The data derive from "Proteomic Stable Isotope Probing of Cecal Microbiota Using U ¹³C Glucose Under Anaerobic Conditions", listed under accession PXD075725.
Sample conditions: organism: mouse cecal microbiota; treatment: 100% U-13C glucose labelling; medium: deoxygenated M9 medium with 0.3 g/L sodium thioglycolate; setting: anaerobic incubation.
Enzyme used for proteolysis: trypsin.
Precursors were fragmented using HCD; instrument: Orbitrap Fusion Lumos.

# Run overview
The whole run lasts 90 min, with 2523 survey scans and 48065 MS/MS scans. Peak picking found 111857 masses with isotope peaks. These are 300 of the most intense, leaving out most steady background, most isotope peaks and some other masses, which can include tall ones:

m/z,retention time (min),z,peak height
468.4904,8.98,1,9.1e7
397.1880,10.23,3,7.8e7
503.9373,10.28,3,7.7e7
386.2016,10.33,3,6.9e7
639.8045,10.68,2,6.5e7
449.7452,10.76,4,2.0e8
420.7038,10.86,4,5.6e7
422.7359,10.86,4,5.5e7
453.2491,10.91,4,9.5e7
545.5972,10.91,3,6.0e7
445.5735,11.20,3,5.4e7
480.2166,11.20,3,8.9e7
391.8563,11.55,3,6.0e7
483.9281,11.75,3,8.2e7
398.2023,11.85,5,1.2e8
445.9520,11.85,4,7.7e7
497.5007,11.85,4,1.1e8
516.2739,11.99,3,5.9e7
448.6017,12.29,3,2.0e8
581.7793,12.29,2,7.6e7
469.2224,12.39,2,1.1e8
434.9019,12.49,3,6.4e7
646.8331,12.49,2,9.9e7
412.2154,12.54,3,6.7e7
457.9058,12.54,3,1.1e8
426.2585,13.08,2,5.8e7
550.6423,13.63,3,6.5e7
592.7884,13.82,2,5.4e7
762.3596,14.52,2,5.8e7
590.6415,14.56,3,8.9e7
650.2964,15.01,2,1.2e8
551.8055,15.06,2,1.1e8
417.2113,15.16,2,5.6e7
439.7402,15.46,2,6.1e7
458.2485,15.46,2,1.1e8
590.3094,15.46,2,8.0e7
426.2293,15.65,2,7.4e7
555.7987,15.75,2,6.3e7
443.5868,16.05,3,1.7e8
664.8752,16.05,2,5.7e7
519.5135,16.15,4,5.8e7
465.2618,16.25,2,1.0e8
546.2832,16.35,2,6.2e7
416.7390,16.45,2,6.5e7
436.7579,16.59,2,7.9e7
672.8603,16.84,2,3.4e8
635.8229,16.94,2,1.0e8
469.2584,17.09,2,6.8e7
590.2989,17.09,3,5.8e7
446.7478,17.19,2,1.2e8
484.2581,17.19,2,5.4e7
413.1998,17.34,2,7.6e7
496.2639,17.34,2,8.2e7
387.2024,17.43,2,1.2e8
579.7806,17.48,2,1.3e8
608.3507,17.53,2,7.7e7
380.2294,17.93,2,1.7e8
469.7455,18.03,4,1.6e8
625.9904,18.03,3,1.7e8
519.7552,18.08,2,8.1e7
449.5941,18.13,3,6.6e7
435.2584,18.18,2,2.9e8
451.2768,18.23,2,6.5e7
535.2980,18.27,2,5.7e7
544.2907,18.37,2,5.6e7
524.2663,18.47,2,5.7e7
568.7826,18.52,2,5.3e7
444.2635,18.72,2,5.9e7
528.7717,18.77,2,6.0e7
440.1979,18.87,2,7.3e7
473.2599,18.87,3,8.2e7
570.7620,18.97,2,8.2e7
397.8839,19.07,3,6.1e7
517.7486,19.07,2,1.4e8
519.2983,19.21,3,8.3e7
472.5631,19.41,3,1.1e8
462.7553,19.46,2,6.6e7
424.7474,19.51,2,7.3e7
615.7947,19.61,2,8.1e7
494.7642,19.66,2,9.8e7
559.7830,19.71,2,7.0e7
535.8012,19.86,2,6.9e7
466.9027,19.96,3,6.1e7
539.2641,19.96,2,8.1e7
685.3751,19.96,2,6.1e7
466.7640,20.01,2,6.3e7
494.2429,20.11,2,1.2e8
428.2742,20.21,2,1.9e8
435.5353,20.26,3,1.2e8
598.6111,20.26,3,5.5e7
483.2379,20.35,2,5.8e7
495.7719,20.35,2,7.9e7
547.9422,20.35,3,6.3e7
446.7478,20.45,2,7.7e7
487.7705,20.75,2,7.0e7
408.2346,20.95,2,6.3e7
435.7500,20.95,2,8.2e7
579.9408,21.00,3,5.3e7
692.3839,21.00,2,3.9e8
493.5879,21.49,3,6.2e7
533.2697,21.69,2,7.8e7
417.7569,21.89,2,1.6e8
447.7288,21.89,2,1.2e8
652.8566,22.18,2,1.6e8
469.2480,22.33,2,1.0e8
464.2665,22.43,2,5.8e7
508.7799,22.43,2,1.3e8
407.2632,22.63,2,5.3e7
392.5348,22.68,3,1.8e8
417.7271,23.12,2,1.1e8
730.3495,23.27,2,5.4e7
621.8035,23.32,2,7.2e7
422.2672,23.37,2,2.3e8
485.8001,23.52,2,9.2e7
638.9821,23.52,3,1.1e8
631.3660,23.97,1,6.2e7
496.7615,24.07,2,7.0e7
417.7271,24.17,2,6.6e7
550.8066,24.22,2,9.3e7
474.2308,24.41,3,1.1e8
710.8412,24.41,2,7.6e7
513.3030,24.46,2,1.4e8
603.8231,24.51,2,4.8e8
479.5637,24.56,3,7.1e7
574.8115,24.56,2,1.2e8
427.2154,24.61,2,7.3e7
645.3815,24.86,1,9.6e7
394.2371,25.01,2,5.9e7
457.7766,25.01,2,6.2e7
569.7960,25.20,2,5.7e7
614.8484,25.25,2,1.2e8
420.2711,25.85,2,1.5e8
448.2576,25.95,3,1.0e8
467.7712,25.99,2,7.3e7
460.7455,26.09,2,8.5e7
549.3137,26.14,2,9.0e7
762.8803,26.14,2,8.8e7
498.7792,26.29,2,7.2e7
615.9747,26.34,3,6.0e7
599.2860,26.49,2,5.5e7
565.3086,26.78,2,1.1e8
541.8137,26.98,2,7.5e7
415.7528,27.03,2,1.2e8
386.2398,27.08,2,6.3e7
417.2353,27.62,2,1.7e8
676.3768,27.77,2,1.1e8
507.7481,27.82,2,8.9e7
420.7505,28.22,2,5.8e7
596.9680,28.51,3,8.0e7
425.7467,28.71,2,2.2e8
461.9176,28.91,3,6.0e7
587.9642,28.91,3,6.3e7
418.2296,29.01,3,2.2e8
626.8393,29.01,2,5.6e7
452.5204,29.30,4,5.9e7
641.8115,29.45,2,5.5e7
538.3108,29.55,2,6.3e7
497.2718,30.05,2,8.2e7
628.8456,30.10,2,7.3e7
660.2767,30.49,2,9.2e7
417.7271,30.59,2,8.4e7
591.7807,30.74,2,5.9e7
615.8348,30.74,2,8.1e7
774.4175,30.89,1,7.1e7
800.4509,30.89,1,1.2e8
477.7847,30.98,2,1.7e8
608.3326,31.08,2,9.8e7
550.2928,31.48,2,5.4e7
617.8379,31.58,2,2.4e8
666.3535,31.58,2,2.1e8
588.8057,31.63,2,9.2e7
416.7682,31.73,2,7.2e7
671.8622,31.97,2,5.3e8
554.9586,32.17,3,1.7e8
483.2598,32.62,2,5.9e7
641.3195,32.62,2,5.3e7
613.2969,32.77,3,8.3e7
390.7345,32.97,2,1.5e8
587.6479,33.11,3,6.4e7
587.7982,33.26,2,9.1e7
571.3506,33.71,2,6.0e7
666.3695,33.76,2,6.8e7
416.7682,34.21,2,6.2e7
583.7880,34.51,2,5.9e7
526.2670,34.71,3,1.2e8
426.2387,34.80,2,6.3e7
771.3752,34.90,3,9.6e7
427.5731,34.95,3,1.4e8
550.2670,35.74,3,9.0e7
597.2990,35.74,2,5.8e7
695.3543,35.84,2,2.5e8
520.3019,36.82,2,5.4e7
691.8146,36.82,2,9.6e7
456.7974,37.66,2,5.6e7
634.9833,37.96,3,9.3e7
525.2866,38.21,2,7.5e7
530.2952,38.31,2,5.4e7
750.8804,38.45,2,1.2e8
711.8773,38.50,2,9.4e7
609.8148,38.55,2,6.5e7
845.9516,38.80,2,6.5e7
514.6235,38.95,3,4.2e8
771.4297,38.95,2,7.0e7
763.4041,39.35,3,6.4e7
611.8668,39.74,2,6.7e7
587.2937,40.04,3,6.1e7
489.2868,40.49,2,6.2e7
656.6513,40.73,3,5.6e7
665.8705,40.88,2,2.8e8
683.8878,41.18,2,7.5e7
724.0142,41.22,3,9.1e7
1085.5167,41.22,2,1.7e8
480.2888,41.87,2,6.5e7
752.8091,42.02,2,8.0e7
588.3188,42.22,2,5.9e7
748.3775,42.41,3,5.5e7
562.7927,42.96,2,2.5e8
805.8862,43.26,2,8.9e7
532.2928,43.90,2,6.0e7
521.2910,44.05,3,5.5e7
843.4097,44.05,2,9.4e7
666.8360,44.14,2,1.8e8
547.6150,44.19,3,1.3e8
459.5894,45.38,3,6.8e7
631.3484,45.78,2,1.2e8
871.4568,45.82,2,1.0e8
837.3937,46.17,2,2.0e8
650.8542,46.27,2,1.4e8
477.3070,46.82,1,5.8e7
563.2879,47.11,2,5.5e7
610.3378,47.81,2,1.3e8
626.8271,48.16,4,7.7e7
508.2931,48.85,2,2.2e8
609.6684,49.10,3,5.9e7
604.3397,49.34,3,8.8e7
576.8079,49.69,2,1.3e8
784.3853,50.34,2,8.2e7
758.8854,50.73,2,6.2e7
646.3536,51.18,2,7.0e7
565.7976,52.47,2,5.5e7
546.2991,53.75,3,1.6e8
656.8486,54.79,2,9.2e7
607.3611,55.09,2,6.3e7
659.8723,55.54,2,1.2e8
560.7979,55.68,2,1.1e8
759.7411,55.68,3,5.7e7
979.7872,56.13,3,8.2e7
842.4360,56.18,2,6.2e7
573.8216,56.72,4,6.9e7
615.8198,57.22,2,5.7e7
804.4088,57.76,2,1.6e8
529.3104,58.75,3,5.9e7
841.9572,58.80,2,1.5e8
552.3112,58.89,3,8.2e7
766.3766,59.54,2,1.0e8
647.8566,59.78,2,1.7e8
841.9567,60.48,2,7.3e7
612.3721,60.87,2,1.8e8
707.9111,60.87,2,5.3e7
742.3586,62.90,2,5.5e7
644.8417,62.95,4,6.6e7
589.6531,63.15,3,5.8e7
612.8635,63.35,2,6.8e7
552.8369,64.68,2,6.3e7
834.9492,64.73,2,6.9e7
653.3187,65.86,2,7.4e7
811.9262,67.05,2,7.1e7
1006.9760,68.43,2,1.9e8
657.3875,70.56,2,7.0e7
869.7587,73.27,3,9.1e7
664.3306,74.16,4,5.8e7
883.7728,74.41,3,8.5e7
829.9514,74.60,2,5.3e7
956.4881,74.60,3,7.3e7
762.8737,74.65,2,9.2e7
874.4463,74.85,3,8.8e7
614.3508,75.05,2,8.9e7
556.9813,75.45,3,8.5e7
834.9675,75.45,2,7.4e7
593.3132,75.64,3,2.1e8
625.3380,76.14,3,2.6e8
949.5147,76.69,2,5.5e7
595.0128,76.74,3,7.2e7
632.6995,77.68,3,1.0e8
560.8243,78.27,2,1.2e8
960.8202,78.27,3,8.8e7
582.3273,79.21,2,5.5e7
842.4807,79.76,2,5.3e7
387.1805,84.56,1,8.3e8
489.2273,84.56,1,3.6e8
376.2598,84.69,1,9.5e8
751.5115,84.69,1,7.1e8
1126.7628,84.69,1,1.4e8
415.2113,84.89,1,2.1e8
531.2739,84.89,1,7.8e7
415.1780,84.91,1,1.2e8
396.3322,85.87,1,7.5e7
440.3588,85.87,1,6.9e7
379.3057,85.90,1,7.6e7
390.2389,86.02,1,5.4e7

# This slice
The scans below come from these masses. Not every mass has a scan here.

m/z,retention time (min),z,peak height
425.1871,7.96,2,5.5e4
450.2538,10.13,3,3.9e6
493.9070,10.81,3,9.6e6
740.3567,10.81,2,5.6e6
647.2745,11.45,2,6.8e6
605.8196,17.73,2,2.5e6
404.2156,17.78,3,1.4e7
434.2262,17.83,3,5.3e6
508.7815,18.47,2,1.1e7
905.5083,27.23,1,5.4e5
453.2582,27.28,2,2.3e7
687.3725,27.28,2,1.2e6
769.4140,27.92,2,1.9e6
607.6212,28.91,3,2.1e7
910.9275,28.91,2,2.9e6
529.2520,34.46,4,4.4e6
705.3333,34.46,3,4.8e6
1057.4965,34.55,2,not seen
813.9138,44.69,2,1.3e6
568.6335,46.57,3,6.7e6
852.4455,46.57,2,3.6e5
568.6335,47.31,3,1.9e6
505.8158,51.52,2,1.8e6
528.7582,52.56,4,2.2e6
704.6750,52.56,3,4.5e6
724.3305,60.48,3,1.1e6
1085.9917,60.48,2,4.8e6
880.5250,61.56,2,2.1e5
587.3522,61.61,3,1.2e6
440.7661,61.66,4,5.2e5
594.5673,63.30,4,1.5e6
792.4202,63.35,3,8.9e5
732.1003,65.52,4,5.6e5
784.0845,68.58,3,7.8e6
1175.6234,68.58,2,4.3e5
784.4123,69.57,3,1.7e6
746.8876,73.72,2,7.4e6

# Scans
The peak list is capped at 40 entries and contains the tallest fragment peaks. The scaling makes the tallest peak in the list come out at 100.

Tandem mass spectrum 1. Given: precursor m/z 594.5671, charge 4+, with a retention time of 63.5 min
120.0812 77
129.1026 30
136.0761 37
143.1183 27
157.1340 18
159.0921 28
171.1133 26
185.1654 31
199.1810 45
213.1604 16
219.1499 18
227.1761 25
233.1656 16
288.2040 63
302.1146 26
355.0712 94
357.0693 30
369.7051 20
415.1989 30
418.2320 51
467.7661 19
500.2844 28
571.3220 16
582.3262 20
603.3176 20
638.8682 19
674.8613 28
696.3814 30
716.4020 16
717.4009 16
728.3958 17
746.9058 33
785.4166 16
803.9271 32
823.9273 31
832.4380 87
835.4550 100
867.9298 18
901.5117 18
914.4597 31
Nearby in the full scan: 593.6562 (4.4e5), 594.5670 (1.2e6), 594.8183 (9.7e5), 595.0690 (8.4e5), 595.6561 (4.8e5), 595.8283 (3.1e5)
Candidate: KNNLTVDEIDWLVPHQANLR
Conf.: very likely
Assigned peaks: immonium W at 159.0921; y2 at 288.2040; y6^2+ at 369.7051; internal IDW at 415.1989; y7^2+ at 418.2320; y8^2+ at 467.7661; b5 at 571.3220; y11^2+ at 674.8613; b7 at 785.4166; y7 at 835.4550; b8 at 914.4597

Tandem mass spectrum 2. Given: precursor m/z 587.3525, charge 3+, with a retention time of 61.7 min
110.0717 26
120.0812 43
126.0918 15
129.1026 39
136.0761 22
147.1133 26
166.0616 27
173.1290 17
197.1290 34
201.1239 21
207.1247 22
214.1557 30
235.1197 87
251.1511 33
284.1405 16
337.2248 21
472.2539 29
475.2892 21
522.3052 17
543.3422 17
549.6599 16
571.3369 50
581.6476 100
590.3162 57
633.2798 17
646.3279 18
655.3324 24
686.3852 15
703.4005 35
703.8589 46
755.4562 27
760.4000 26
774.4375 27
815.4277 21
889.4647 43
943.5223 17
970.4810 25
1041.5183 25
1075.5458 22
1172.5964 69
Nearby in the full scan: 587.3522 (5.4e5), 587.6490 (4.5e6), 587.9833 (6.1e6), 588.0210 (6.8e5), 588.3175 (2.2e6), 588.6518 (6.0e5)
Candidate: LHILNIIKETIPEAR
Conf.: very likely
Assigned peaks: immonium H at 110.0717; b2 at 251.1511; y4 at 472.2539; y14^3+ at 549.6599; y6 at 686.3852; y13^2+ at 755.4562; y7 at 815.4277; y8 at 943.5223
Likely interfering peptide: QLLPHPWDALDQTVK/3 at m/z 587.65, with y1 at 147.1133; y4 at 475.2892; y5 at 590.3162; y6 at 703.4005; y7 at 774.4375; y8 at 889.4647; y9 at 1075.5458; y10 at 1172.5964

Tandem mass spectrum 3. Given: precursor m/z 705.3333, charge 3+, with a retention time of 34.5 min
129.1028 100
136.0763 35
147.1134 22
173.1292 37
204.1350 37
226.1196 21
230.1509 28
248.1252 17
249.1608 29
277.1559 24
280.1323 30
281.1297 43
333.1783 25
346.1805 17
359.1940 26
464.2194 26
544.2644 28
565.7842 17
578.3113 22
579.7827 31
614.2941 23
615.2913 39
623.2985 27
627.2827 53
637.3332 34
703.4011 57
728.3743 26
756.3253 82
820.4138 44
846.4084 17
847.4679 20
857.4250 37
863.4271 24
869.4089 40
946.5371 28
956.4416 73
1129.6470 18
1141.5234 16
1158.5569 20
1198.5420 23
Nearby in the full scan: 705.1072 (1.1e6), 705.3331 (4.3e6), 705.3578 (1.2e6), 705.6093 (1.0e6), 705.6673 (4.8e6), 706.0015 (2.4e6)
Candidate: DKFSHISTGGGASLEYMEGK
Conf.: near certain
Assigned peaks: y1-H2O at 129.1028; immonium Y at 136.0763; y1 at 147.1134; y2 at 204.1350; b2-H2O at 226.1196; y3 at 333.1783; internal ISTG at 359.1940; y4 at 464.2194; b11^2+ at 544.2644; b12^2+ at 579.7827; b13-H2O^2+ at 614.2941; b5 at 615.2913; b13^2+ at 623.2985; y5 at 627.2827; b6 at 728.3743; y6 at 756.3253; y7 at 869.4089; y8 at 956.4416; y11 at 1141.5234; b12 at 1158.5569; y12 at 1198.5420

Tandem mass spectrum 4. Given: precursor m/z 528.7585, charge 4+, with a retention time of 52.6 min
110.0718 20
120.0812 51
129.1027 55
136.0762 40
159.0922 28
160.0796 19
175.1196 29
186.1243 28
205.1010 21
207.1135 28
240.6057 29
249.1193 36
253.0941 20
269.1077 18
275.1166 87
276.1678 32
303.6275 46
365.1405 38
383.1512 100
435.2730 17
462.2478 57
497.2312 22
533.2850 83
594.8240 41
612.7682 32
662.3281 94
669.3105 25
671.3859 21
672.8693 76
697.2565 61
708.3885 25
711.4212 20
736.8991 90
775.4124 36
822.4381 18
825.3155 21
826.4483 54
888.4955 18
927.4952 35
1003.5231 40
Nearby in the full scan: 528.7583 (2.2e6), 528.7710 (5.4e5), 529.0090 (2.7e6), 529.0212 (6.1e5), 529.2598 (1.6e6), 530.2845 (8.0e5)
Candidate: HMNPC[Carbamidomethyl]GAGVGKDLLEAWTR
Conf.: near certain
Assigned peaks: immonium H at 110.0718; immonium W at 159.0922; y1 at 175.1196; internal GK at 186.1243; b4^2+ at 240.6057; b2 at 269.1077; y2 at 276.1678; b3-H2O at 365.1405; b3 at 383.1512; y3 at 462.2478; y4 at 533.2850; y10^2+ at 594.8240; b12^2+ at 612.7682; y5 at 662.3281; b13^2+ at 669.3105; y12^2+ at 672.8693; b6 at 697.2565; y13^2+ at 708.3885; y14^2+ at 736.8991; y6 at 775.4124; b8 at 825.3155; y7 at 888.4955; y8 at 1003.5231

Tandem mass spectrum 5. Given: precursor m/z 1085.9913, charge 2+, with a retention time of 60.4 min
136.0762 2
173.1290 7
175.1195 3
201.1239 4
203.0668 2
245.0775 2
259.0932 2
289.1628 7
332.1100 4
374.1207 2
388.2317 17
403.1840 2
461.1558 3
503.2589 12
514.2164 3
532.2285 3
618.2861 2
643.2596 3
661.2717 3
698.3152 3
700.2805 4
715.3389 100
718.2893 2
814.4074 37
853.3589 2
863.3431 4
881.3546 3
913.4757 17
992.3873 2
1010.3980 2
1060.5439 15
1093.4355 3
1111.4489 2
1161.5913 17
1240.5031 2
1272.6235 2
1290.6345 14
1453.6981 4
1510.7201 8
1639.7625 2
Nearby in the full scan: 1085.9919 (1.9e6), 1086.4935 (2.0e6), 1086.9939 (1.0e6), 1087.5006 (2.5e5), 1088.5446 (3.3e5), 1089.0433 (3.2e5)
Candidate: SLSDEEGYETFVVPDDVGGR
Conf.: near certain
Assigned peaks: immonium Y at 136.0762; a2 at 173.1290; y1 at 175.1195; b2 at 201.1239; internal SD at 203.0668; internal DE at 245.0775; internal EE at 259.0932; y3 at 289.1628; internal SDE at 332.1100; internal DEE at 374.1207; y4 at 388.2317; b4 at 403.1840; internal SDEE at 461.1558; y5 at 503.2589; b5-H2O at 514.2164; b5 at 532.2285; y6 at 618.2861; b6-H2O at 643.2596; b6 at 661.2717; y7-NH3 at 698.3152; b7-H2O at 700.2805; y7 at 715.3389; b7 at 718.2893; y8 at 814.4074; a8 at 853.3589; b8-H2O at 863.3431; b8 at 881.3546; y9 at 913.4757; b9-H2O at 992.3873; b9 at 1010.3980; y10 at 1060.5439; b10-H2O at 1093.4355; b10 at 1111.4489; y11 at 1161.5913; b11-H2O at 1240.5031; y12-H2O at 1272.6235; y12 at 1290.6345; y13 at 1453.6981; y14 at 1510.7201; y15 at 1639.7625

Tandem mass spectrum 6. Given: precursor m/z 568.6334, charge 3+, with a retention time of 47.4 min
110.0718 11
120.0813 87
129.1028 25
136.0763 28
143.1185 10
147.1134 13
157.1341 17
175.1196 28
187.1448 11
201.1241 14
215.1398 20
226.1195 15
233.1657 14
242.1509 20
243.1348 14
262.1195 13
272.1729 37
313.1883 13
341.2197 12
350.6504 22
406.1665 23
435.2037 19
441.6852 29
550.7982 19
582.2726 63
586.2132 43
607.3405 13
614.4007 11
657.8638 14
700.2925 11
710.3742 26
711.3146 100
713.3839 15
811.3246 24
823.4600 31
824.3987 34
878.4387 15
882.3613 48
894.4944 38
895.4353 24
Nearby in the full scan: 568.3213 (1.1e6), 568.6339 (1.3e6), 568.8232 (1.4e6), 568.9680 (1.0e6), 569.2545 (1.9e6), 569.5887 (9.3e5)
Candidate: FNQTIYDAHVNLLR
Conf.: likely
Also possible: FNQTLYDAHVNLLR [long shot]
These differ only by I and L, which have the same mass.
Assigned peaks, assuming the first: immonium H at 110.0718; immonium F at 120.0813; immonium Y at 136.0763; y1 at 175.1196; b2 at 262.1195; internal NLL at 341.2197; y9^2+ at 550.7982; y10^2+ at 607.3405; y5 at 614.4007; y11^2+ at 657.8638; y12-NH3^2+ at 713.3839
Likely interfering peptide: AGIALTDTFVK/2 at m/z 568.32, with y1 at 147.1134; b3 at 242.1509; b4 at 313.1883; y6 at 710.3742; y7 at 823.4600; y8 at 894.4944

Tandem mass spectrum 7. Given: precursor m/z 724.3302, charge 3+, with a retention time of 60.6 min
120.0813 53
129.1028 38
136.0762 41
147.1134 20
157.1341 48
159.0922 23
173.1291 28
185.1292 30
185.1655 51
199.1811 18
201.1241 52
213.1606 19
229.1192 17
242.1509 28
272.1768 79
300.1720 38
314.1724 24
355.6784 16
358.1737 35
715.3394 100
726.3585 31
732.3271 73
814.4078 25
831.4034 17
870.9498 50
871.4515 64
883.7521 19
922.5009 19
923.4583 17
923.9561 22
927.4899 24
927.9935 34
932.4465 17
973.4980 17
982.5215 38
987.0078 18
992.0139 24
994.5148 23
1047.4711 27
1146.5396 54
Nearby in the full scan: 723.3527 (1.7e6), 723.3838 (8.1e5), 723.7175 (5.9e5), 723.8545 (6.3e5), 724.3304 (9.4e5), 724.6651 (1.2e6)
Same neutral mass as scan 5, at another charge and at about the same time. Recurring here: scan 5's b2, y7 and y8.
Candidate: SLSDEEGYETFVVPDDVGGR
Conf.: toss-up
Assigned peaks: immonium F at 120.0813; immonium Y at 136.0762; a2 at 173.1291; b2 at 201.1241; y7^2+ at 358.1737; y7 at 715.3394; y8 at 814.4078

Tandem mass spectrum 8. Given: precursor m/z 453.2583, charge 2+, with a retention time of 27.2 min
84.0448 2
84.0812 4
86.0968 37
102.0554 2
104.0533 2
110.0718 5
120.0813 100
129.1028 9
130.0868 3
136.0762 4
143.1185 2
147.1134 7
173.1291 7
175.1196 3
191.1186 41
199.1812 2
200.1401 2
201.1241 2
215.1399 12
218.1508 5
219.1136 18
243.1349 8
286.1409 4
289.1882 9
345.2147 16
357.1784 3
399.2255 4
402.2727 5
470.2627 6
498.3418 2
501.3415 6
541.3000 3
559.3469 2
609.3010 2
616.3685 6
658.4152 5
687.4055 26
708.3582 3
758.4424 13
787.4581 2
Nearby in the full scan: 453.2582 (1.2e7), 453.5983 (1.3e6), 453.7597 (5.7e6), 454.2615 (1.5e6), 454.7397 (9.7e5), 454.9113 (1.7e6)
Candidate: FAADVLAAK
Conf.: near certain
Assigned peaks: immonium K-NH3 at 84.0812; immonium L/I at 86.0968; immonium F at 120.0813; y1-H2O at 129.1028; y1-NH3 at 130.0868; y1 at 147.1134; a2 at 191.1186; y2-H2O at 200.1401; y2-NH3 at 201.1241; y2 at 218.1508; b2 at 219.1136; internal ADV at 286.1409; y3 at 289.1882; internal AADV at 357.1784; internal ADVL at 399.2255; y4 at 402.2727; y5 at 501.3415; y6 at 616.3685; y7 at 687.4055; y8 at 758.4424

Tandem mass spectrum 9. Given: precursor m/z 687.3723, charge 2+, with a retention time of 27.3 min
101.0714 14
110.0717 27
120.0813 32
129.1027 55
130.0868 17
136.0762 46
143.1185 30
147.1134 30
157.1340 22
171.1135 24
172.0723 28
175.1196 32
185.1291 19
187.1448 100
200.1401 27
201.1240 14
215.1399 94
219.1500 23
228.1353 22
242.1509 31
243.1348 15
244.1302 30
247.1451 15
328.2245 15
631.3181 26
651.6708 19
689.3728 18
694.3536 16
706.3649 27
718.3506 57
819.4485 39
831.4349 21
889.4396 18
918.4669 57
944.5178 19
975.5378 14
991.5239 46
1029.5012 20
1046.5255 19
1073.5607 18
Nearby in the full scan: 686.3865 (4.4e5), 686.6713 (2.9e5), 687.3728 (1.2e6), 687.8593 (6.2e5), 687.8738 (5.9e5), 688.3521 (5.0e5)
Candidate: TLIQSLSGGNQQK
Conf.: near certain
Assigned peaks: immonium Q at 101.0714; y1-H2O at 129.1027; y1-NH3 at 130.0868; y1 at 147.1134; a2 at 187.1448; b2 at 215.1399; b3 at 328.2245; y6 at 631.3181; y7 at 718.3506; y8 at 831.4349; y9 at 918.4669; y10-NH3 at 1029.5012; y10 at 1046.5255

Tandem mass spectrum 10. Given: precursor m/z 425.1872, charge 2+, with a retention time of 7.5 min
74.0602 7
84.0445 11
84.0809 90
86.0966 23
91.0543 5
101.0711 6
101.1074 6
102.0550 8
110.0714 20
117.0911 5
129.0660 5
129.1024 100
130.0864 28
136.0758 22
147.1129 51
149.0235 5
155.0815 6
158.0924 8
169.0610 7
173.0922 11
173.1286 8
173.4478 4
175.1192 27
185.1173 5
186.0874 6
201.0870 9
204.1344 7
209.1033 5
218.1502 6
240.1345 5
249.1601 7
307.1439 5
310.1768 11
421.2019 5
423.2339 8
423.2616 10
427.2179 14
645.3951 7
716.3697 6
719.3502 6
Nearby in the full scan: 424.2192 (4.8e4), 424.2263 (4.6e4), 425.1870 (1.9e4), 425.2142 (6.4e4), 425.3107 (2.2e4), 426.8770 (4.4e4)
Candidate: GQYGHC[Carbamidomethyl]K
Conf.: likely
Assigned peaks: immonium Q-NH3 at 84.0445; immonium K-NH3 at 84.0809; immonium Q at 101.0711; immonium K at 101.1074; immonium H at 110.0714; y1-H2O at 129.1024; y1-NH3 at 130.0864; immonium Y at 136.0758; y1 at 147.1129; a2 at 158.0924; b2-NH3 at 169.0610; b2 at 186.0874; y2 at 307.1439

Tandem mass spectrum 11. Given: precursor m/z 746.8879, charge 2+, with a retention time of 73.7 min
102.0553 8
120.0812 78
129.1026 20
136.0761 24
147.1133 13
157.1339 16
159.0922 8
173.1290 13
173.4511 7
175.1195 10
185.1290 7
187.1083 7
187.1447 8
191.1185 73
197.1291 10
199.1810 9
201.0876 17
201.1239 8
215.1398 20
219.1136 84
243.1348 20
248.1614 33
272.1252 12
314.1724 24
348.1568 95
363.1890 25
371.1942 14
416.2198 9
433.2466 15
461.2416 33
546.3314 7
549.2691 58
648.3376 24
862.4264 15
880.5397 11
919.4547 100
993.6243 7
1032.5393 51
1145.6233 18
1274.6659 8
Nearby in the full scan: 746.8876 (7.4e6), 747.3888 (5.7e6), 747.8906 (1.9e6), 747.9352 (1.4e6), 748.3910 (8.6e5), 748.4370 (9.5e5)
Candidate: FAELLGDVVWDTK
Conf.: near certain
Assigned peaks: immonium E at 102.0553; immonium F at 120.0812; y1-H2O at 129.1026; y1 at 147.1133; immonium W at 159.0922; a2 at 191.1185; internal AE at 201.0876; internal EL-CO at 215.1398; b2 at 219.1136; internal EL at 243.1348; y2 at 248.1614; internal GDV at 272.1252; internal AEL at 314.1724; b3 at 348.1568; y3 at 363.1890; internal GDVV at 371.1942; a4 at 433.2466; b4 at 461.2416; y4 at 549.2691; y5 at 648.3376; y7 at 862.4264; y8 at 919.4547; y9 at 1032.5393; y10 at 1145.6233; y11 at 1274.6659

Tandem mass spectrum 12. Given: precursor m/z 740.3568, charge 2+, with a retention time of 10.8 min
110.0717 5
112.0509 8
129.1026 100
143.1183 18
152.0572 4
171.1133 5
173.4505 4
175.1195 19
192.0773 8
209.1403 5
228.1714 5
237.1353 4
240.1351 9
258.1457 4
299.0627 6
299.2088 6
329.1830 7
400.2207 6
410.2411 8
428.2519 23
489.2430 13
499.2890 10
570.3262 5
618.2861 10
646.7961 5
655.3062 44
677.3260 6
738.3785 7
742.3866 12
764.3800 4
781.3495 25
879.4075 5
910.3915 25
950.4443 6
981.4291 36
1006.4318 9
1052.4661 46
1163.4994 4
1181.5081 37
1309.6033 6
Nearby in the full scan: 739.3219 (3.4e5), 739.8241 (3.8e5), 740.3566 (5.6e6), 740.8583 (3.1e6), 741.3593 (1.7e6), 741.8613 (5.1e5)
Candidate: AVKEAAEYEAQDR
Conf.: near certain
Assigned peaks: a2 at 143.1183; b2 at 171.1133; y1 at 175.1195; internal VK at 228.1714; internal KE-H2O at 240.1351; internal KE at 258.1457; b3 at 299.2088; internal KEA at 329.1830; internal KEAA at 400.2207; b4-H2O at 410.2411; b4 at 428.2519; y4 at 489.2430; b5 at 499.2890; b6 at 570.3262; y5 at 618.2861; y11-NH3^2+ at 646.7961; y11^2+ at 655.3062; y6 at 781.3495; y7 at 910.3915; y8 at 981.4291; y9 at 1052.4661; y10-H2O at 1163.4994; y10 at 1181.5081; y11 at 1309.6033

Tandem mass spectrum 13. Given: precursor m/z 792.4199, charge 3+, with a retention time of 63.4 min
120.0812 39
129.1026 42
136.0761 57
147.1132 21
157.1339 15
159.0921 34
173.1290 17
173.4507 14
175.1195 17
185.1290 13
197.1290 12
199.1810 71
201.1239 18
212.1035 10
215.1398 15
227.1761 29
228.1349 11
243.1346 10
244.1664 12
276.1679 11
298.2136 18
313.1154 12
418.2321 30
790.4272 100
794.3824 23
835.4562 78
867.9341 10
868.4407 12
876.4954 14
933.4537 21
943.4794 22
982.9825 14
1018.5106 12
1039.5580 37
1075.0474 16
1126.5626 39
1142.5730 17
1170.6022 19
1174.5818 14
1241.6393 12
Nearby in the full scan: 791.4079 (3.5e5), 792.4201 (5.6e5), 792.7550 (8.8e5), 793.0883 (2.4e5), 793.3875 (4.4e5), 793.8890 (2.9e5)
Candidate: KNNLTVDEIDWLVPHQANLR
Conf.: toss-up
Assigned peaks: immonium W at 159.0921; y1 at 175.1195; y7^2+ at 418.2321; y7 at 835.4562; b16-NH3^2+ at 943.4794; b10 at 1142.5730

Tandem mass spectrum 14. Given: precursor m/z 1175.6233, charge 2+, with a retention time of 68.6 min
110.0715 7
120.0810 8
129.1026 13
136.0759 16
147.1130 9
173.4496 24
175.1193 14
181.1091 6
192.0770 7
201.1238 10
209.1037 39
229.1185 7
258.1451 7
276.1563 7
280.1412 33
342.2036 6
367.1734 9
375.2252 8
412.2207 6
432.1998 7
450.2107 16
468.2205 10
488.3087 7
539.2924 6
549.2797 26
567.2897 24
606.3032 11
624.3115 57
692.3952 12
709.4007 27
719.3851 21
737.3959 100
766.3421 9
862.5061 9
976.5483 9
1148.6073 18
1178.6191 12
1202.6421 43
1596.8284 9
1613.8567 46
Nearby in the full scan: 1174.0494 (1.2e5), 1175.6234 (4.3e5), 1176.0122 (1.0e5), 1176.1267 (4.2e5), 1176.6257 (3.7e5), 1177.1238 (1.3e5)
Candidate: AHASTVGIPSNLPENGLGFLVEK
Conf.: near certain
Assigned peaks: immonium H at 110.0715; immonium F at 120.0810; y1-H2O at 129.1026; y1 at 147.1130; a2 at 181.1091; internal TV at 201.1238; b2 at 209.1037; internal VE at 229.1185; y2-H2O at 258.1451; y2 at 276.1563; b3 at 280.1412; internal LVE at 342.2036; b4 at 367.1734; y3 at 375.2252; internal IPSN at 412.2207; b5-H2O at 450.2107; b5 at 468.2205; y4 at 488.3087; a6 at 539.2924; b6-H2O at 549.2797; b6 at 567.2897; b7-H2O at 606.3032; b7 at 624.3115; y6 at 692.3952; a8 at 709.4007; b8-H2O at 719.3851; b8 at 737.3959; y8 at 862.5061; y9 at 976.5483; b12 at 1148.6073; y11 at 1202.6421; y15-NH3 at 1596.8284; y15 at 1613.8567

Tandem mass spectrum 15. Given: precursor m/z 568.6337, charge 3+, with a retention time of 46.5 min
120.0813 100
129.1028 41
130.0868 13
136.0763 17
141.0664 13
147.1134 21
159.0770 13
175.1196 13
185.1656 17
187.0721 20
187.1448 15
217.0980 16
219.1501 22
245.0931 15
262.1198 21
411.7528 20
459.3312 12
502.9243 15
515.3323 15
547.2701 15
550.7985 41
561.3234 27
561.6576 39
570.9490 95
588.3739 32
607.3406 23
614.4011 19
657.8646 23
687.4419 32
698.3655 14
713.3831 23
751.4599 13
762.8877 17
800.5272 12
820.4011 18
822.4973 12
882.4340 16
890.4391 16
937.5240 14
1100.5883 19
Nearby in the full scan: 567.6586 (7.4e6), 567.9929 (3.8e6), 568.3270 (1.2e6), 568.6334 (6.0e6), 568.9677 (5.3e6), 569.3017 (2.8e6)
Candidate: FNQTIYDAHVNLLR
Conf.: very likely
Also possible: FNQTLYDAHVNLLR [long shot]
These differ only by I and L, which have the same mass.
Assigned peaks, assuming the first: immonium F at 120.0813; immonium Y at 136.0763; internal DA-CO at 159.0770; y1 at 175.1196; internal DA at 187.0721; b2-NH3 at 245.0931; b2 at 262.1198; y7^2+ at 411.7528; y4 at 515.3323; y9^2+ at 550.7985; y10^2+ at 607.3406; y5 at 614.4011; y11^2+ at 657.8646; y12-NH3^2+ at 713.3831; y6 at 751.4599; y7 at 822.4973; y8 at 937.5240; y9 at 1100.5883

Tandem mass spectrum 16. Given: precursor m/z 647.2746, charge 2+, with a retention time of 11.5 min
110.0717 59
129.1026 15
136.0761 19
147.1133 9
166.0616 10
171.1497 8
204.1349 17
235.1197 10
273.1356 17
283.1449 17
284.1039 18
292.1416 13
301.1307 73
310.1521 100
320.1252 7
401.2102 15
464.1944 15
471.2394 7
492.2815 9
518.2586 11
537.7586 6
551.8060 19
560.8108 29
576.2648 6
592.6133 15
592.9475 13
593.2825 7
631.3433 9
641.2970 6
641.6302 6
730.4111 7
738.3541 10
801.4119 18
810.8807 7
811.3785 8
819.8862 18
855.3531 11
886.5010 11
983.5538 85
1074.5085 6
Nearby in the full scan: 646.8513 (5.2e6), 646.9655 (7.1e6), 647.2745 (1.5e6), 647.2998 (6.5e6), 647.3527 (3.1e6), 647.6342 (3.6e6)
Candidate: YFQSATC[Carbamidomethyl]DSSK
Conf.: toss-up
Assigned peaks: y1-H2O at 129.1026; immonium Y at 136.0761; y1 at 147.1133; a2 at 283.1449; y8 at 855.3531

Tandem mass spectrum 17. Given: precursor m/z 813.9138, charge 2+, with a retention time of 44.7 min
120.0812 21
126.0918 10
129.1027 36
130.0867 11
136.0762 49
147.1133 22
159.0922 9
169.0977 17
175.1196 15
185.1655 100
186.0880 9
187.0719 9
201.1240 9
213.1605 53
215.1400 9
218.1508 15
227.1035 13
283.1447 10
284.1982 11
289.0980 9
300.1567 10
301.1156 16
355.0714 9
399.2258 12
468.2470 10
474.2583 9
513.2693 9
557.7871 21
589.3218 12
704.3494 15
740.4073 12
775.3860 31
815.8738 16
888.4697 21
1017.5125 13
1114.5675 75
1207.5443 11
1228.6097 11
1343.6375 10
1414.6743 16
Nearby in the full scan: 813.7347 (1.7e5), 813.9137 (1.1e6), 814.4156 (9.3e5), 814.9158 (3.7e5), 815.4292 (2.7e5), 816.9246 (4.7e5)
Candidate: VIADNPELADELEAK
Conf.: near certain
Assigned peaks: y1-H2O at 129.1027; y1-NH3 at 130.0867; y1 at 147.1133; a2 at 185.1655; internal AD at 187.0719; y2-NH3 at 201.1240; b2 at 213.1605; y2 at 218.1508; internal PE at 227.1035; b3 at 284.1982; internal IAD at 300.1567; internal ADN at 301.1156; b4 at 399.2258; b5 at 513.2693; y10^2+ at 557.7871; y5 at 589.3218; y6 at 704.3494; y7 at 775.3860; y8 at 888.4697; y9 at 1017.5125; y10 at 1114.5675; y11 at 1228.6097; y12 at 1343.6375; y13 at 1414.6743

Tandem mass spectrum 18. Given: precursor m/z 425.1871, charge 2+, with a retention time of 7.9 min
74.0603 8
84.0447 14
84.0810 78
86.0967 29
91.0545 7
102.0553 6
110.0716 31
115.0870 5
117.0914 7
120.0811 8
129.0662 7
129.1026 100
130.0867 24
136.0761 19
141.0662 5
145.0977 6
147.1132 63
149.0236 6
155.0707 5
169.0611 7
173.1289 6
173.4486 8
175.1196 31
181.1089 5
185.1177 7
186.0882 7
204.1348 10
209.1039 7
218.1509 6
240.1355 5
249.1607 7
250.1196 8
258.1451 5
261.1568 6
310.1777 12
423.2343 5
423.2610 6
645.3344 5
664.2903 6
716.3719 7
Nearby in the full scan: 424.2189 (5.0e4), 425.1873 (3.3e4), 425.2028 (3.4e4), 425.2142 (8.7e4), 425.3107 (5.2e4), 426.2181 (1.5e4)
Candidate: GQYGHC[Carbamidomethyl]K
Conf.: likely
Assigned peaks: immonium Q-NH3 at 84.0447; immonium K-NH3 at 84.0810; immonium H at 110.0716; y1-H2O at 129.1026; y1-NH3 at 130.0867; immonium Y at 136.0761; y1 at 147.1132; b2-NH3 at 169.0611; b2 at 186.0882; y5 at 664.2903

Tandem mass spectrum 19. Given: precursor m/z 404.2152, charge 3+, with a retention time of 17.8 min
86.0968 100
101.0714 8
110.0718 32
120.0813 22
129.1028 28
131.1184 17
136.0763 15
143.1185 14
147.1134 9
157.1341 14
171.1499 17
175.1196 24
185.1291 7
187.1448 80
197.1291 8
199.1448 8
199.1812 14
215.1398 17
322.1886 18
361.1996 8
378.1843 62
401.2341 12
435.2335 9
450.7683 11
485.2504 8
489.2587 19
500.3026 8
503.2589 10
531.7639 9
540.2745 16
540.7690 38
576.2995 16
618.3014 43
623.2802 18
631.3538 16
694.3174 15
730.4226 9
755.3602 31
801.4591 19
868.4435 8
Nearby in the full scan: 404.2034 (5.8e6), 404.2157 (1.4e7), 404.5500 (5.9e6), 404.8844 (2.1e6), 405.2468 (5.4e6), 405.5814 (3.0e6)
Candidate: LQTLHEQWR
Conf.: near certain
Assigned peaks: immonium L/I at 86.0968; immonium Q at 101.0714; immonium H at 110.0718; y1 at 175.1196; internal TL-CO at 187.1448; internal TL-H2O at 197.1291; internal TL at 215.1398; y2 at 361.1996; y5^2+ at 378.1843; y7^2+ at 485.2504; y3 at 489.2587; y8-H2O^2+ at 540.2745; y8-NH3^2+ at 540.7690; y4 at 618.3014; y5 at 755.3602; y6 at 868.4435

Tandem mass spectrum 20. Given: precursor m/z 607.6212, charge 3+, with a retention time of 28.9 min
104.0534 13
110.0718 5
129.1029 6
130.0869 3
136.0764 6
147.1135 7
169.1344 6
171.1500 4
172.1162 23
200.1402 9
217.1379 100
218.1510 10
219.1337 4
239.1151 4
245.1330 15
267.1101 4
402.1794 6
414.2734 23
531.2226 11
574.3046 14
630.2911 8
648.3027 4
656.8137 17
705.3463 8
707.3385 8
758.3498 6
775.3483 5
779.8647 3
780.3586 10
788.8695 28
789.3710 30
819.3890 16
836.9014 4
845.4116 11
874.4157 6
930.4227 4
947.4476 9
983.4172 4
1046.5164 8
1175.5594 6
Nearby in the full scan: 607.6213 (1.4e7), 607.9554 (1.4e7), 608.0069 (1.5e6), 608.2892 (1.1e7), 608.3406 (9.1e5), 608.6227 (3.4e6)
Candidate: MIYTHEVQNMC[Carbamidomethyl]PVAK
Conf.: near certain
Assigned peaks: immonium M at 104.0534; immonium H at 110.0718; y1-H2O at 129.1029; y1-NH3 at 130.0869; immonium Y at 136.0764; y1 at 147.1135; y2-H2O at 200.1402; a2 at 217.1379; y2 at 218.1510; internal TH at 239.1151; b2 at 245.1330; internal HE at 267.1101; internal YTH at 402.1794; y4 at 414.2734; internal YTHE at 531.2226; y5 at 574.3046; y11-NH3^2+ at 648.3027; y11^2+ at 656.8137; y6 at 705.3463; y12^2+ at 707.3385; b6 at 775.3483; y13-H2O^2+ at 779.8647; y13-NH3^2+ at 780.3586; y13^2+ at 788.8695; y13^2+ iso1 at 789.3710; y7 at 819.3890; y14-NH3^2+ at 836.9014; y14^2+ at 845.4116; b7 at 874.4157; y8-NH3 at 930.4227; y8 at 947.4476; y9 at 1046.5164; y10 at 1175.5594

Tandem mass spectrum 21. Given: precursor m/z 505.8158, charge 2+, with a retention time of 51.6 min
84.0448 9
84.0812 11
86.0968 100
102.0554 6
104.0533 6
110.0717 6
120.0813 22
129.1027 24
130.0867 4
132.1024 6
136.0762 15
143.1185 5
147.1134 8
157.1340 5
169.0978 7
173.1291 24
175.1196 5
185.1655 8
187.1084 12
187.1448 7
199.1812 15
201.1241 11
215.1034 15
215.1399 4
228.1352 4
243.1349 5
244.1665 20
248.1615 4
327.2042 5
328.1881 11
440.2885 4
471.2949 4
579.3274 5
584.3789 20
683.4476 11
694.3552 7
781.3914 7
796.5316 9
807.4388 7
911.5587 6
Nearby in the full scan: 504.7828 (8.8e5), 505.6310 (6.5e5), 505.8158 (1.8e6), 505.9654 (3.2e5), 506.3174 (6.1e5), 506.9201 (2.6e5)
Candidate: VDLVINIPK
Conf.: near certain
Assigned peaks: immonium K-NH3 at 84.0812; immonium L/I at 86.0968; y1-H2O at 129.1027; y1-NH3 at 130.0867; y1 at 147.1134; a2 at 187.1084; b2 at 215.1034; internal IN at 228.1352; y2 at 244.1665; internal VIN at 327.2042; b3 at 328.1881; internal LVIN at 440.2885; y4 at 471.2949; y5 at 584.3789; y6 at 683.4476; y7 at 796.5316; y8 at 911.5587

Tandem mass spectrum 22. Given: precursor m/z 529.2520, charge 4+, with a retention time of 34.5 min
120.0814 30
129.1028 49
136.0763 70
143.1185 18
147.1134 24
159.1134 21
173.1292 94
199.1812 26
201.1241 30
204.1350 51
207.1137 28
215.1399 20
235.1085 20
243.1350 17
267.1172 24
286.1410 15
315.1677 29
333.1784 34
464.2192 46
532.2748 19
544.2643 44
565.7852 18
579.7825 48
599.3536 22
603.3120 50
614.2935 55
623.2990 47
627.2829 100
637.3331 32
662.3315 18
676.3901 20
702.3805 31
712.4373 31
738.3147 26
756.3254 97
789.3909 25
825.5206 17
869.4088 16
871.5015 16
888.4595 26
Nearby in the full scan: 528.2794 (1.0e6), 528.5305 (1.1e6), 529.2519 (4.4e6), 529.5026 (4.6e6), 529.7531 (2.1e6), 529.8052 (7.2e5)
The same neutral mass as scan 3, at another charge and at about the same time. Shared peaks include that scan's b13^2+, y1, y2, y3, y4, y5, y6 and y7.
Candidate: DKFSHISTGGGASLEYMEGK
Conf.: very likely
Assigned peaks: immonium F at 120.0814; y1-H2O at 129.1028; immonium Y at 136.0763; y1 at 147.1134; internal IS-CO at 173.1292; internal IS at 201.1241; y2 at 204.1350; internal FS-CO at 207.1137; internal LE-CO at 215.1399; internal FS at 235.1085; internal LE at 243.1350; y3-H2O at 315.1677; y3 at 333.1784; y4 at 464.2192; b11^2+ at 544.2643; b12^2+ at 579.7825; b13-H2O^2+ at 614.2935; b13^2+ at 623.2990; y5 at 627.2829; y6-H2O at 738.3147; y6 at 756.3254; y7 at 869.4088

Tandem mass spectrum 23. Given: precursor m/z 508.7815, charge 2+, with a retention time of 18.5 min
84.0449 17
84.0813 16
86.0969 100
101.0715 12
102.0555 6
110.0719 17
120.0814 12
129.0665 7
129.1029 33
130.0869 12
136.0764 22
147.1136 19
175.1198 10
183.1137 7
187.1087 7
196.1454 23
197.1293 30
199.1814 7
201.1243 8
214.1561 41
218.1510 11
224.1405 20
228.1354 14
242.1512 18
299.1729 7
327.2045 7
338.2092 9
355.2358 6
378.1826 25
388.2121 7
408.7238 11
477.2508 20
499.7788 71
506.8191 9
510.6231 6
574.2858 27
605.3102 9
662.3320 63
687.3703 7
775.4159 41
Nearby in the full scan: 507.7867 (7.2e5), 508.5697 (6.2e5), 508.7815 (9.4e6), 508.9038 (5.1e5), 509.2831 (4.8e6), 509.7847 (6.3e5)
Candidate: QLLGQVC[Carbamidomethyl]AK
Conf.: near certain
Assigned peaks: immonium Q-NH3 at 84.0449; immonium K-NH3 at 84.0813; immonium L/I at 86.0969; a1 at 101.0715; y1-H2O at 129.1029; y1-NH3 at 130.0869; y1 at 147.1136; y2-NH3 at 201.1243; a2 at 214.1561; y2 at 218.1510; b2-H2O at 224.1405; internal QV at 228.1354; b2 at 242.1512; internal LGQ at 299.1729; b3-NH3 at 338.2092; b3 at 355.2358; y3 at 378.1826; y7^2+ at 388.2121; y4 at 477.2508; parent-H2O^2+ at 499.7788; y5 at 605.3102; y6 at 662.3320; y7 at 775.4159

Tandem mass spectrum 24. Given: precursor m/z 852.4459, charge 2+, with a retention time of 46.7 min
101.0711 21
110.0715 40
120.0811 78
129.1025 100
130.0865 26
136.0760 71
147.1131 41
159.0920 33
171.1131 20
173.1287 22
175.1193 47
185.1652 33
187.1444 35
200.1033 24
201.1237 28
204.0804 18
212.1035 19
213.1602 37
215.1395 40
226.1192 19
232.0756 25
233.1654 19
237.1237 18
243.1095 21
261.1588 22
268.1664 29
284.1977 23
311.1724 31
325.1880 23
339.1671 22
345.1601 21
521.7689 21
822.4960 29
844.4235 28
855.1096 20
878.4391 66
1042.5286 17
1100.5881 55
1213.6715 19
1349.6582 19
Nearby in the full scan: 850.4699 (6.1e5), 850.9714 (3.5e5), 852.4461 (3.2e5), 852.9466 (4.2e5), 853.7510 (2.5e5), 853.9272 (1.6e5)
The same neutral mass as scan 15, in a different charge state and at about the same time. Recurring here: that scan's y1, y7 and y9.
Candidate: FNQTIYDAHVNLLR
Conf.: likely
Also possible: FNQTLYDAHVNLLR [long shot]
These differ only by I and L, which have the same mass.
Assigned peaks, assuming the first: immonium Q at 101.0711; immonium H at 110.0715; immonium F at 120.0811; immonium Y at 136.0760; y1 at 175.1193; y7 at 822.4960; y9 at 1100.5881; y10 at 1213.6715

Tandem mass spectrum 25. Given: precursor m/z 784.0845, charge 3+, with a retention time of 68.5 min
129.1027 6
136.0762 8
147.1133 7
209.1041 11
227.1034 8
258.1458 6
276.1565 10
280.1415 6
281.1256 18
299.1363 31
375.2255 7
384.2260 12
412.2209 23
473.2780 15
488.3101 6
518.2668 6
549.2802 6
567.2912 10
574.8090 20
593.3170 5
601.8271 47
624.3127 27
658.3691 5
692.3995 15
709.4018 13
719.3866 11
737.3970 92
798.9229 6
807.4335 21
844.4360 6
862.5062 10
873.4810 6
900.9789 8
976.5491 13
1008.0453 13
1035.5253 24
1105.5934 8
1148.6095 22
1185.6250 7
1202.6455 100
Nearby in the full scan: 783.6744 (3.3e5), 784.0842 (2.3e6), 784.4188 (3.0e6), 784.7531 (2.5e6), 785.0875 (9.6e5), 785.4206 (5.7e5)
Same neutral mass as scan 14, in a different charge state and at about the same time. The peaks in common include that scan's y1, y2, y3, y4, y6, y8, y9 and y11.
Candidate: AHASTVGIPSNLPENGLGFLVEK
Conf.: near certain
Assigned peaks: y1-H2O at 129.1027; y1 at 147.1133; b2 at 209.1041; internal PE at 227.1034; y2-H2O at 258.1458; y2 at 276.1565; b3 at 280.1415; internal PSN-H2O at 281.1256; internal PSN at 299.1363; y3 at 375.2255; internal IPSN at 412.2209; y4 at 488.3101; b11^2+ at 518.2668; b6-H2O at 549.2802; b6 at 567.2912; b12^2+ at 574.8090; y11-NH3^2+ at 593.3170; y11^2+ at 601.8271; b7 at 624.3127; y12^2+ at 658.3691; y6 at 692.3995; a8 at 709.4018; b8-H2O at 719.3866; b8 at 737.3970; y15-NH3^2+ at 798.9229; y15^2+ at 807.4335; y8 at 862.5062; y9 at 976.5491; b11 at 1035.5253; y10 at 1105.5934; b12 at 1148.6095; y11-NH3 at 1185.6250; y11 at 1202.6455

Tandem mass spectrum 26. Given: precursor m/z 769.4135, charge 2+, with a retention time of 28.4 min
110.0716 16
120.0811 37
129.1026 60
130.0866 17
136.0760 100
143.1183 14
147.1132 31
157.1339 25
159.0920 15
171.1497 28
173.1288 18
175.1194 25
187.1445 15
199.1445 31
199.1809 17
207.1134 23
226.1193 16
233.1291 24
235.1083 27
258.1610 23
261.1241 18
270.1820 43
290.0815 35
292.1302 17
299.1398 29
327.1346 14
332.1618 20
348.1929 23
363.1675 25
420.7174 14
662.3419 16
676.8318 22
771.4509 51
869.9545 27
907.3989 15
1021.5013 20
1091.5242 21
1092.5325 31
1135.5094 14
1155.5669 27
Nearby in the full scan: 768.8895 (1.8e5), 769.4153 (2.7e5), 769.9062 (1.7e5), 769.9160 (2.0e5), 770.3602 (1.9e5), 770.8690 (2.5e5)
Candidate: VVAISGSGNVATYTAK
Conf.: very likely
Assigned peaks: y1-H2O at 129.1026; y1-NH3 at 130.0866; immonium Y at 136.0760; y1 at 147.1132; a2 at 171.1497; b2 at 199.1445; b3 at 270.1820; y12 at 1155.5669

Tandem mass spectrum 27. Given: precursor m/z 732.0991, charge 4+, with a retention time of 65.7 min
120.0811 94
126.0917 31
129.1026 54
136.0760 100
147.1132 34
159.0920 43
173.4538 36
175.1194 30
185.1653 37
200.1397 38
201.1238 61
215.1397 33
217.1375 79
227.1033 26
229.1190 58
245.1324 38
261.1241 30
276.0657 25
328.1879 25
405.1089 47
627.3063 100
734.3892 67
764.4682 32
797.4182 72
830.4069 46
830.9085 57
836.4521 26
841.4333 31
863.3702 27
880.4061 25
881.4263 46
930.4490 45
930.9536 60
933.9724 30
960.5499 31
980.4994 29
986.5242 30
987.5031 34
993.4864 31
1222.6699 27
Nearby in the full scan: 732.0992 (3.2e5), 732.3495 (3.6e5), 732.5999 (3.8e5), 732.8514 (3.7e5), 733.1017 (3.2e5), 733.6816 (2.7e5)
Candidate: C[Carbamidomethyl]DEMPEIAITELDKRPDSQFFQQK
Conf.: toss-up
Assigned peaks: immonium F at 120.0811; y1-H2O at 129.1026; y1 at 147.1132; b2 at 276.0657; b3 at 405.1089; y20^3+ at 797.4182; y15^2+ at 933.9724

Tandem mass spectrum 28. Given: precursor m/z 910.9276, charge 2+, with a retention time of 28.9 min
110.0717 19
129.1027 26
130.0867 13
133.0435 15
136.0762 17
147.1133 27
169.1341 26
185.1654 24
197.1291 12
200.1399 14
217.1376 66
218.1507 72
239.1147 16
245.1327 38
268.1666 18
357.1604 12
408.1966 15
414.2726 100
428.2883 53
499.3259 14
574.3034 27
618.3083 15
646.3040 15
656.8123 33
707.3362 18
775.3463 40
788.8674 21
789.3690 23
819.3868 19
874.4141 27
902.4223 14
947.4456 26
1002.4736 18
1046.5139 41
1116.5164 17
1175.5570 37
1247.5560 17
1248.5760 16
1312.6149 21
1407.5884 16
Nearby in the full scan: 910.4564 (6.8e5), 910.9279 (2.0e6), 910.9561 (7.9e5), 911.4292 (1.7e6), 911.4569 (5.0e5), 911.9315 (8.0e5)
Same neutral mass as scan 20, at another charge and at about the same time. Shared peaks include that scan's y5, y7, y8, y9, y10, y11^2+, y12^2+ and y13^2+.
Candidate: MIYTHEVQNMC[Carbamidomethyl]PVAK
Conf.: near certain
Assigned peaks: immonium H at 110.0717; y1-H2O at 129.1027; y1-NH3 at 130.0867; immonium C(cam) at 133.0435; immonium Y at 136.0762; y1 at 147.1133; internal PV-CO at 169.1341; internal PV at 197.1291; y2-H2O at 200.1399; a2 at 217.1376; y2 at 218.1507; internal TH at 239.1147; b2 at 245.1327; internal PVA at 268.1666; internal C[Carbamidomethyl]PV at 357.1604; b3 at 408.1966; y4 at 414.2726; y5 at 574.3034; a5 at 618.3083; b5 at 646.3040; y11^2+ at 656.8123; y12^2+ at 707.3362; b6 at 775.3463; y13^2+ at 788.8674; y13^2+ iso1 at 789.3690; y7 at 819.3868; b7 at 874.4141; parent-NH3^2+ at 902.4223; y8 at 947.4456; b8 at 1002.4736; y9 at 1046.5139; b9 at 1116.5164; y10 at 1175.5570; b10 at 1247.5560; y11 at 1312.6149; b11 at 1407.5884

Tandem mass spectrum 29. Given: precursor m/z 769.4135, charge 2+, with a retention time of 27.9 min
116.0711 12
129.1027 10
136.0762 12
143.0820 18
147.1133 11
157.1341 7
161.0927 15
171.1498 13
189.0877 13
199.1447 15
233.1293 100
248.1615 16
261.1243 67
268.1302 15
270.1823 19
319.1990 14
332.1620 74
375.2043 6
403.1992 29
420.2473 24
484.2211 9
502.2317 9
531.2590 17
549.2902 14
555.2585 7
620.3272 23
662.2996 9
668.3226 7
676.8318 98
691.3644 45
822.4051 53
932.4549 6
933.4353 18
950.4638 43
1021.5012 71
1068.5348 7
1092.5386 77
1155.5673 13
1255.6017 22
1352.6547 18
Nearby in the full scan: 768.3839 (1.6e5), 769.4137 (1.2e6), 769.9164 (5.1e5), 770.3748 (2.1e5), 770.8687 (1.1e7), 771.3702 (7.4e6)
The same precursor as scan 26. Recurring here: scan 26's b2, b3, y1 and y12.
Candidate: VVAISGSGNVATYTAK
Conf.: very likely
Assigned peaks: y1-H2O at 129.1027; immonium Y at 136.0762; y1 at 147.1133; a2 at 171.1498; b2 at 199.1447; b3 at 270.1823; y3 at 319.1990; y11 at 1068.5348; y12 at 1155.5673

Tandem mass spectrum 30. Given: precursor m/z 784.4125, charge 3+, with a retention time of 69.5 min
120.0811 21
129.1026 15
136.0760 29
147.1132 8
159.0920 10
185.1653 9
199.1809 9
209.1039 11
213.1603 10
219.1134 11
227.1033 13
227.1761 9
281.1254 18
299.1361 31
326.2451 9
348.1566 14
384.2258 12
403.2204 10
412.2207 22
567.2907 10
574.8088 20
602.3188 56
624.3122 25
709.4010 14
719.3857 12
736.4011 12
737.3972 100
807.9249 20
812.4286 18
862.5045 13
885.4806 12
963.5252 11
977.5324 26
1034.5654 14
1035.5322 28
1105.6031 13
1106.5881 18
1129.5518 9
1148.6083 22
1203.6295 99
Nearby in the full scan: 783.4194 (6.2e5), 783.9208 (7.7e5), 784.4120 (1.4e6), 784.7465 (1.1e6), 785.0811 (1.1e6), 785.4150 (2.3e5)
Against scan 14, the neutral mass is about 0.98 Da heavier. Shared peaks include that scan's b2, b6, b7, b8, b12, y1 and y8. Shifted by that mass: scan 14's y9 to 977.5324, y11 to 1203.6295.
Candidate: AHASTVGIPSNLPEN[Deamidated]GLGFLVEK
Conf.: very likely
Assigned peaks: immonium F at 120.0811; y1-H2O at 129.1026; y1 at 147.1132; internal LV-CO at 185.1653; b2 at 209.1039; internal LV at 213.1603; internal PE at 227.1033; internal PSN-H2O at 281.1254; internal PSN at 299.1361; internal IPSN at 412.2207; b6 at 567.2907; b12^2+ at 574.8088; y11^2+ at 602.3188; b7 at 624.3122; a8 at 709.4010; b8-H2O at 719.3857; b8 at 737.3972; y15^2+ at 807.9249; y8 at 862.5045; y9 at 977.5324; b11 at 1035.5322; b12 at 1148.6083; y11 at 1203.6295

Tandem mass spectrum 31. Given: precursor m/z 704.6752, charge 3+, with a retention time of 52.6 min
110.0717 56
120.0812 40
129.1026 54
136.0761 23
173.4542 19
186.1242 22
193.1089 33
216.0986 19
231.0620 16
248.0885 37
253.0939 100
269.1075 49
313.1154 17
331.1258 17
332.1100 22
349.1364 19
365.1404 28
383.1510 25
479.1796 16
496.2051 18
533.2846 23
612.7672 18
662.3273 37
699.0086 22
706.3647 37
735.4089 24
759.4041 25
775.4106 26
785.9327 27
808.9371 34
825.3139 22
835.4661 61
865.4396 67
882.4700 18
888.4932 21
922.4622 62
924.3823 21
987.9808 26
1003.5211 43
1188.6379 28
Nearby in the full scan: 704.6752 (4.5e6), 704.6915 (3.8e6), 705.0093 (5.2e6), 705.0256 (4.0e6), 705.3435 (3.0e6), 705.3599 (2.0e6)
Same neutral mass as scan 4, in a different charge state and at about the same time. Recurring here: that scan's b3, b8, b12^2+, y4, y5, y6, y7 and y8.
Candidate: HMNPC[Carbamidomethyl]GAGVGKDLLEAWTR
Conf.: near certain
Assigned peaks: immonium H at 110.0717; internal GK at 186.1242; b2 at 269.1075; b3-H2O at 365.1404; b3 at 383.1510; y4 at 533.2846; b12^2+ at 612.7672; y5 at 662.3273; y6 at 775.4106; b8 at 825.3139; y16^2+ at 865.4396; y7 at 888.4932; y17^2+ at 922.4622; b9 at 924.3823; y18^2+ at 987.9808; y8 at 1003.5211; y10 at 1188.6379

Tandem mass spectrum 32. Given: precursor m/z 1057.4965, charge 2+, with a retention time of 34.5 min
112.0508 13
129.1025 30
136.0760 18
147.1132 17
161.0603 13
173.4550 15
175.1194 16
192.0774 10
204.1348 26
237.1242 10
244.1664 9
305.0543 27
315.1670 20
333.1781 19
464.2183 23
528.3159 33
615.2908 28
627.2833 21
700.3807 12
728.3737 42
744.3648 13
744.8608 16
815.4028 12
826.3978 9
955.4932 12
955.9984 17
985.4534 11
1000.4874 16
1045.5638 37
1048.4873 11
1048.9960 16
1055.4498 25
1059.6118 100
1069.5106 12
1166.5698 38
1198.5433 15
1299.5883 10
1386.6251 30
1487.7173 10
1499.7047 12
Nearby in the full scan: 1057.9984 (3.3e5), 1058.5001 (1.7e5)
The same neutral mass as scan 3, in a different charge state and at about the same time. Shared peaks include that scan's b5, b6, y1, y2, y3, y4, y5 and y12.
Candidate: DKFSHISTGGGASLEYMEGK
Conf.: very likely
Assigned peaks: y1-H2O at 129.1025; immonium Y at 136.0760; y1 at 147.1132; y2 at 204.1348; y3-H2O at 315.1670; y3 at 333.1781; y4 at 464.2183; b5 at 615.2908; y5 at 627.2833; a6 at 700.3807; b6 at 728.3737; b15^2+ at 744.3648; b15^2+ iso1 at 744.8608; b7 at 815.4028; parent-H2O^2+ at 1048.4873; parent-NH3^2+ at 1048.9960; b11-H2O at 1069.5106; y12 at 1198.5433; y13 at 1299.5883; y14 at 1386.6251; b15 at 1487.7173; y15 at 1499.7047

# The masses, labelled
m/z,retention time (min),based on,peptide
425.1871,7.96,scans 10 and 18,GQYGHC[Carbamidomethyl]K (uncertain)
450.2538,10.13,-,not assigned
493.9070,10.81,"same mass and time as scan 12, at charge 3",AVKEAAEYEAQDR
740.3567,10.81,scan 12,AVKEAAEYEAQDR
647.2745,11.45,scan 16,YFQSATC[Carbamidomethyl]DSSK (uncertain)
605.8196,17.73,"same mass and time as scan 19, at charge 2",LQTLHEQWR
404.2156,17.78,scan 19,LQTLHEQWR
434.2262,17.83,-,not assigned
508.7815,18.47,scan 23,QLLGQVC[Carbamidomethyl]AK
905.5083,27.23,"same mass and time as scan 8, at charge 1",FAADVLAAK
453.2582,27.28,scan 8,FAADVLAAK
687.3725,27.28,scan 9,TLIQSLSGGNQQK
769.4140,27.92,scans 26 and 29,VVAISGSGNVATYTAK
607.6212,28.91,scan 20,MIYTHEVQNMC[Carbamidomethyl]PVAK
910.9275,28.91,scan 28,MIYTHEVQNMC[Carbamidomethyl]PVAK
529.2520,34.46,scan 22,DKFSHISTGGGASLEYMEGK
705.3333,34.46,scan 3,DKFSHISTGGGASLEYMEGK
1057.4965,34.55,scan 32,DKFSHISTGGGASLEYMEGK
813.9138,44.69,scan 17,VIADNPELADELEAK
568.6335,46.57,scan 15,FNQTIYDAHVNLLR
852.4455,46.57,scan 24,FNQTIYDAHVNLLR (I or L uncertain)
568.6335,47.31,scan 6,FNQTIYDAHVNLLR (I or L uncertain)
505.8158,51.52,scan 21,VDLVINIPK
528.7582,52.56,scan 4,HMNPC[Carbamidomethyl]GAGVGKDLLEAWTR
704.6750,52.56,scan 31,HMNPC[Carbamidomethyl]GAGVGKDLLEAWTR
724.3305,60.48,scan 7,SLSDEEGYETFVVPDDVGGR (uncertain)
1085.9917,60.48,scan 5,SLSDEEGYETFVVPDDVGGR
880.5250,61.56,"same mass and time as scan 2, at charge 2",LHILNIIKETIPEAR
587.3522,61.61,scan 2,LHILNIIKETIPEAR
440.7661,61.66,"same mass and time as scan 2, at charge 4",LHILNIIKETIPEAR
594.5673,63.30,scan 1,KNNLTVDEIDWLVPHQANLR
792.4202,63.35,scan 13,KNNLTVDEIDWLVPHQANLR (uncertain)
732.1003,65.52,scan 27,C[Carbamidomethyl]DEMPEIAITELDKRPDSQFFQQK (uncertain)
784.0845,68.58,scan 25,AHASTVGIPSNLPENGLGFLVEK
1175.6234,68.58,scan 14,AHASTVGIPSNLPENGLGFLVEK
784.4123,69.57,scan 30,AHASTVGIPSNLPEN[Deamidated]GLGFLVEK
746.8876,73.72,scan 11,FAELLGDVVWDTK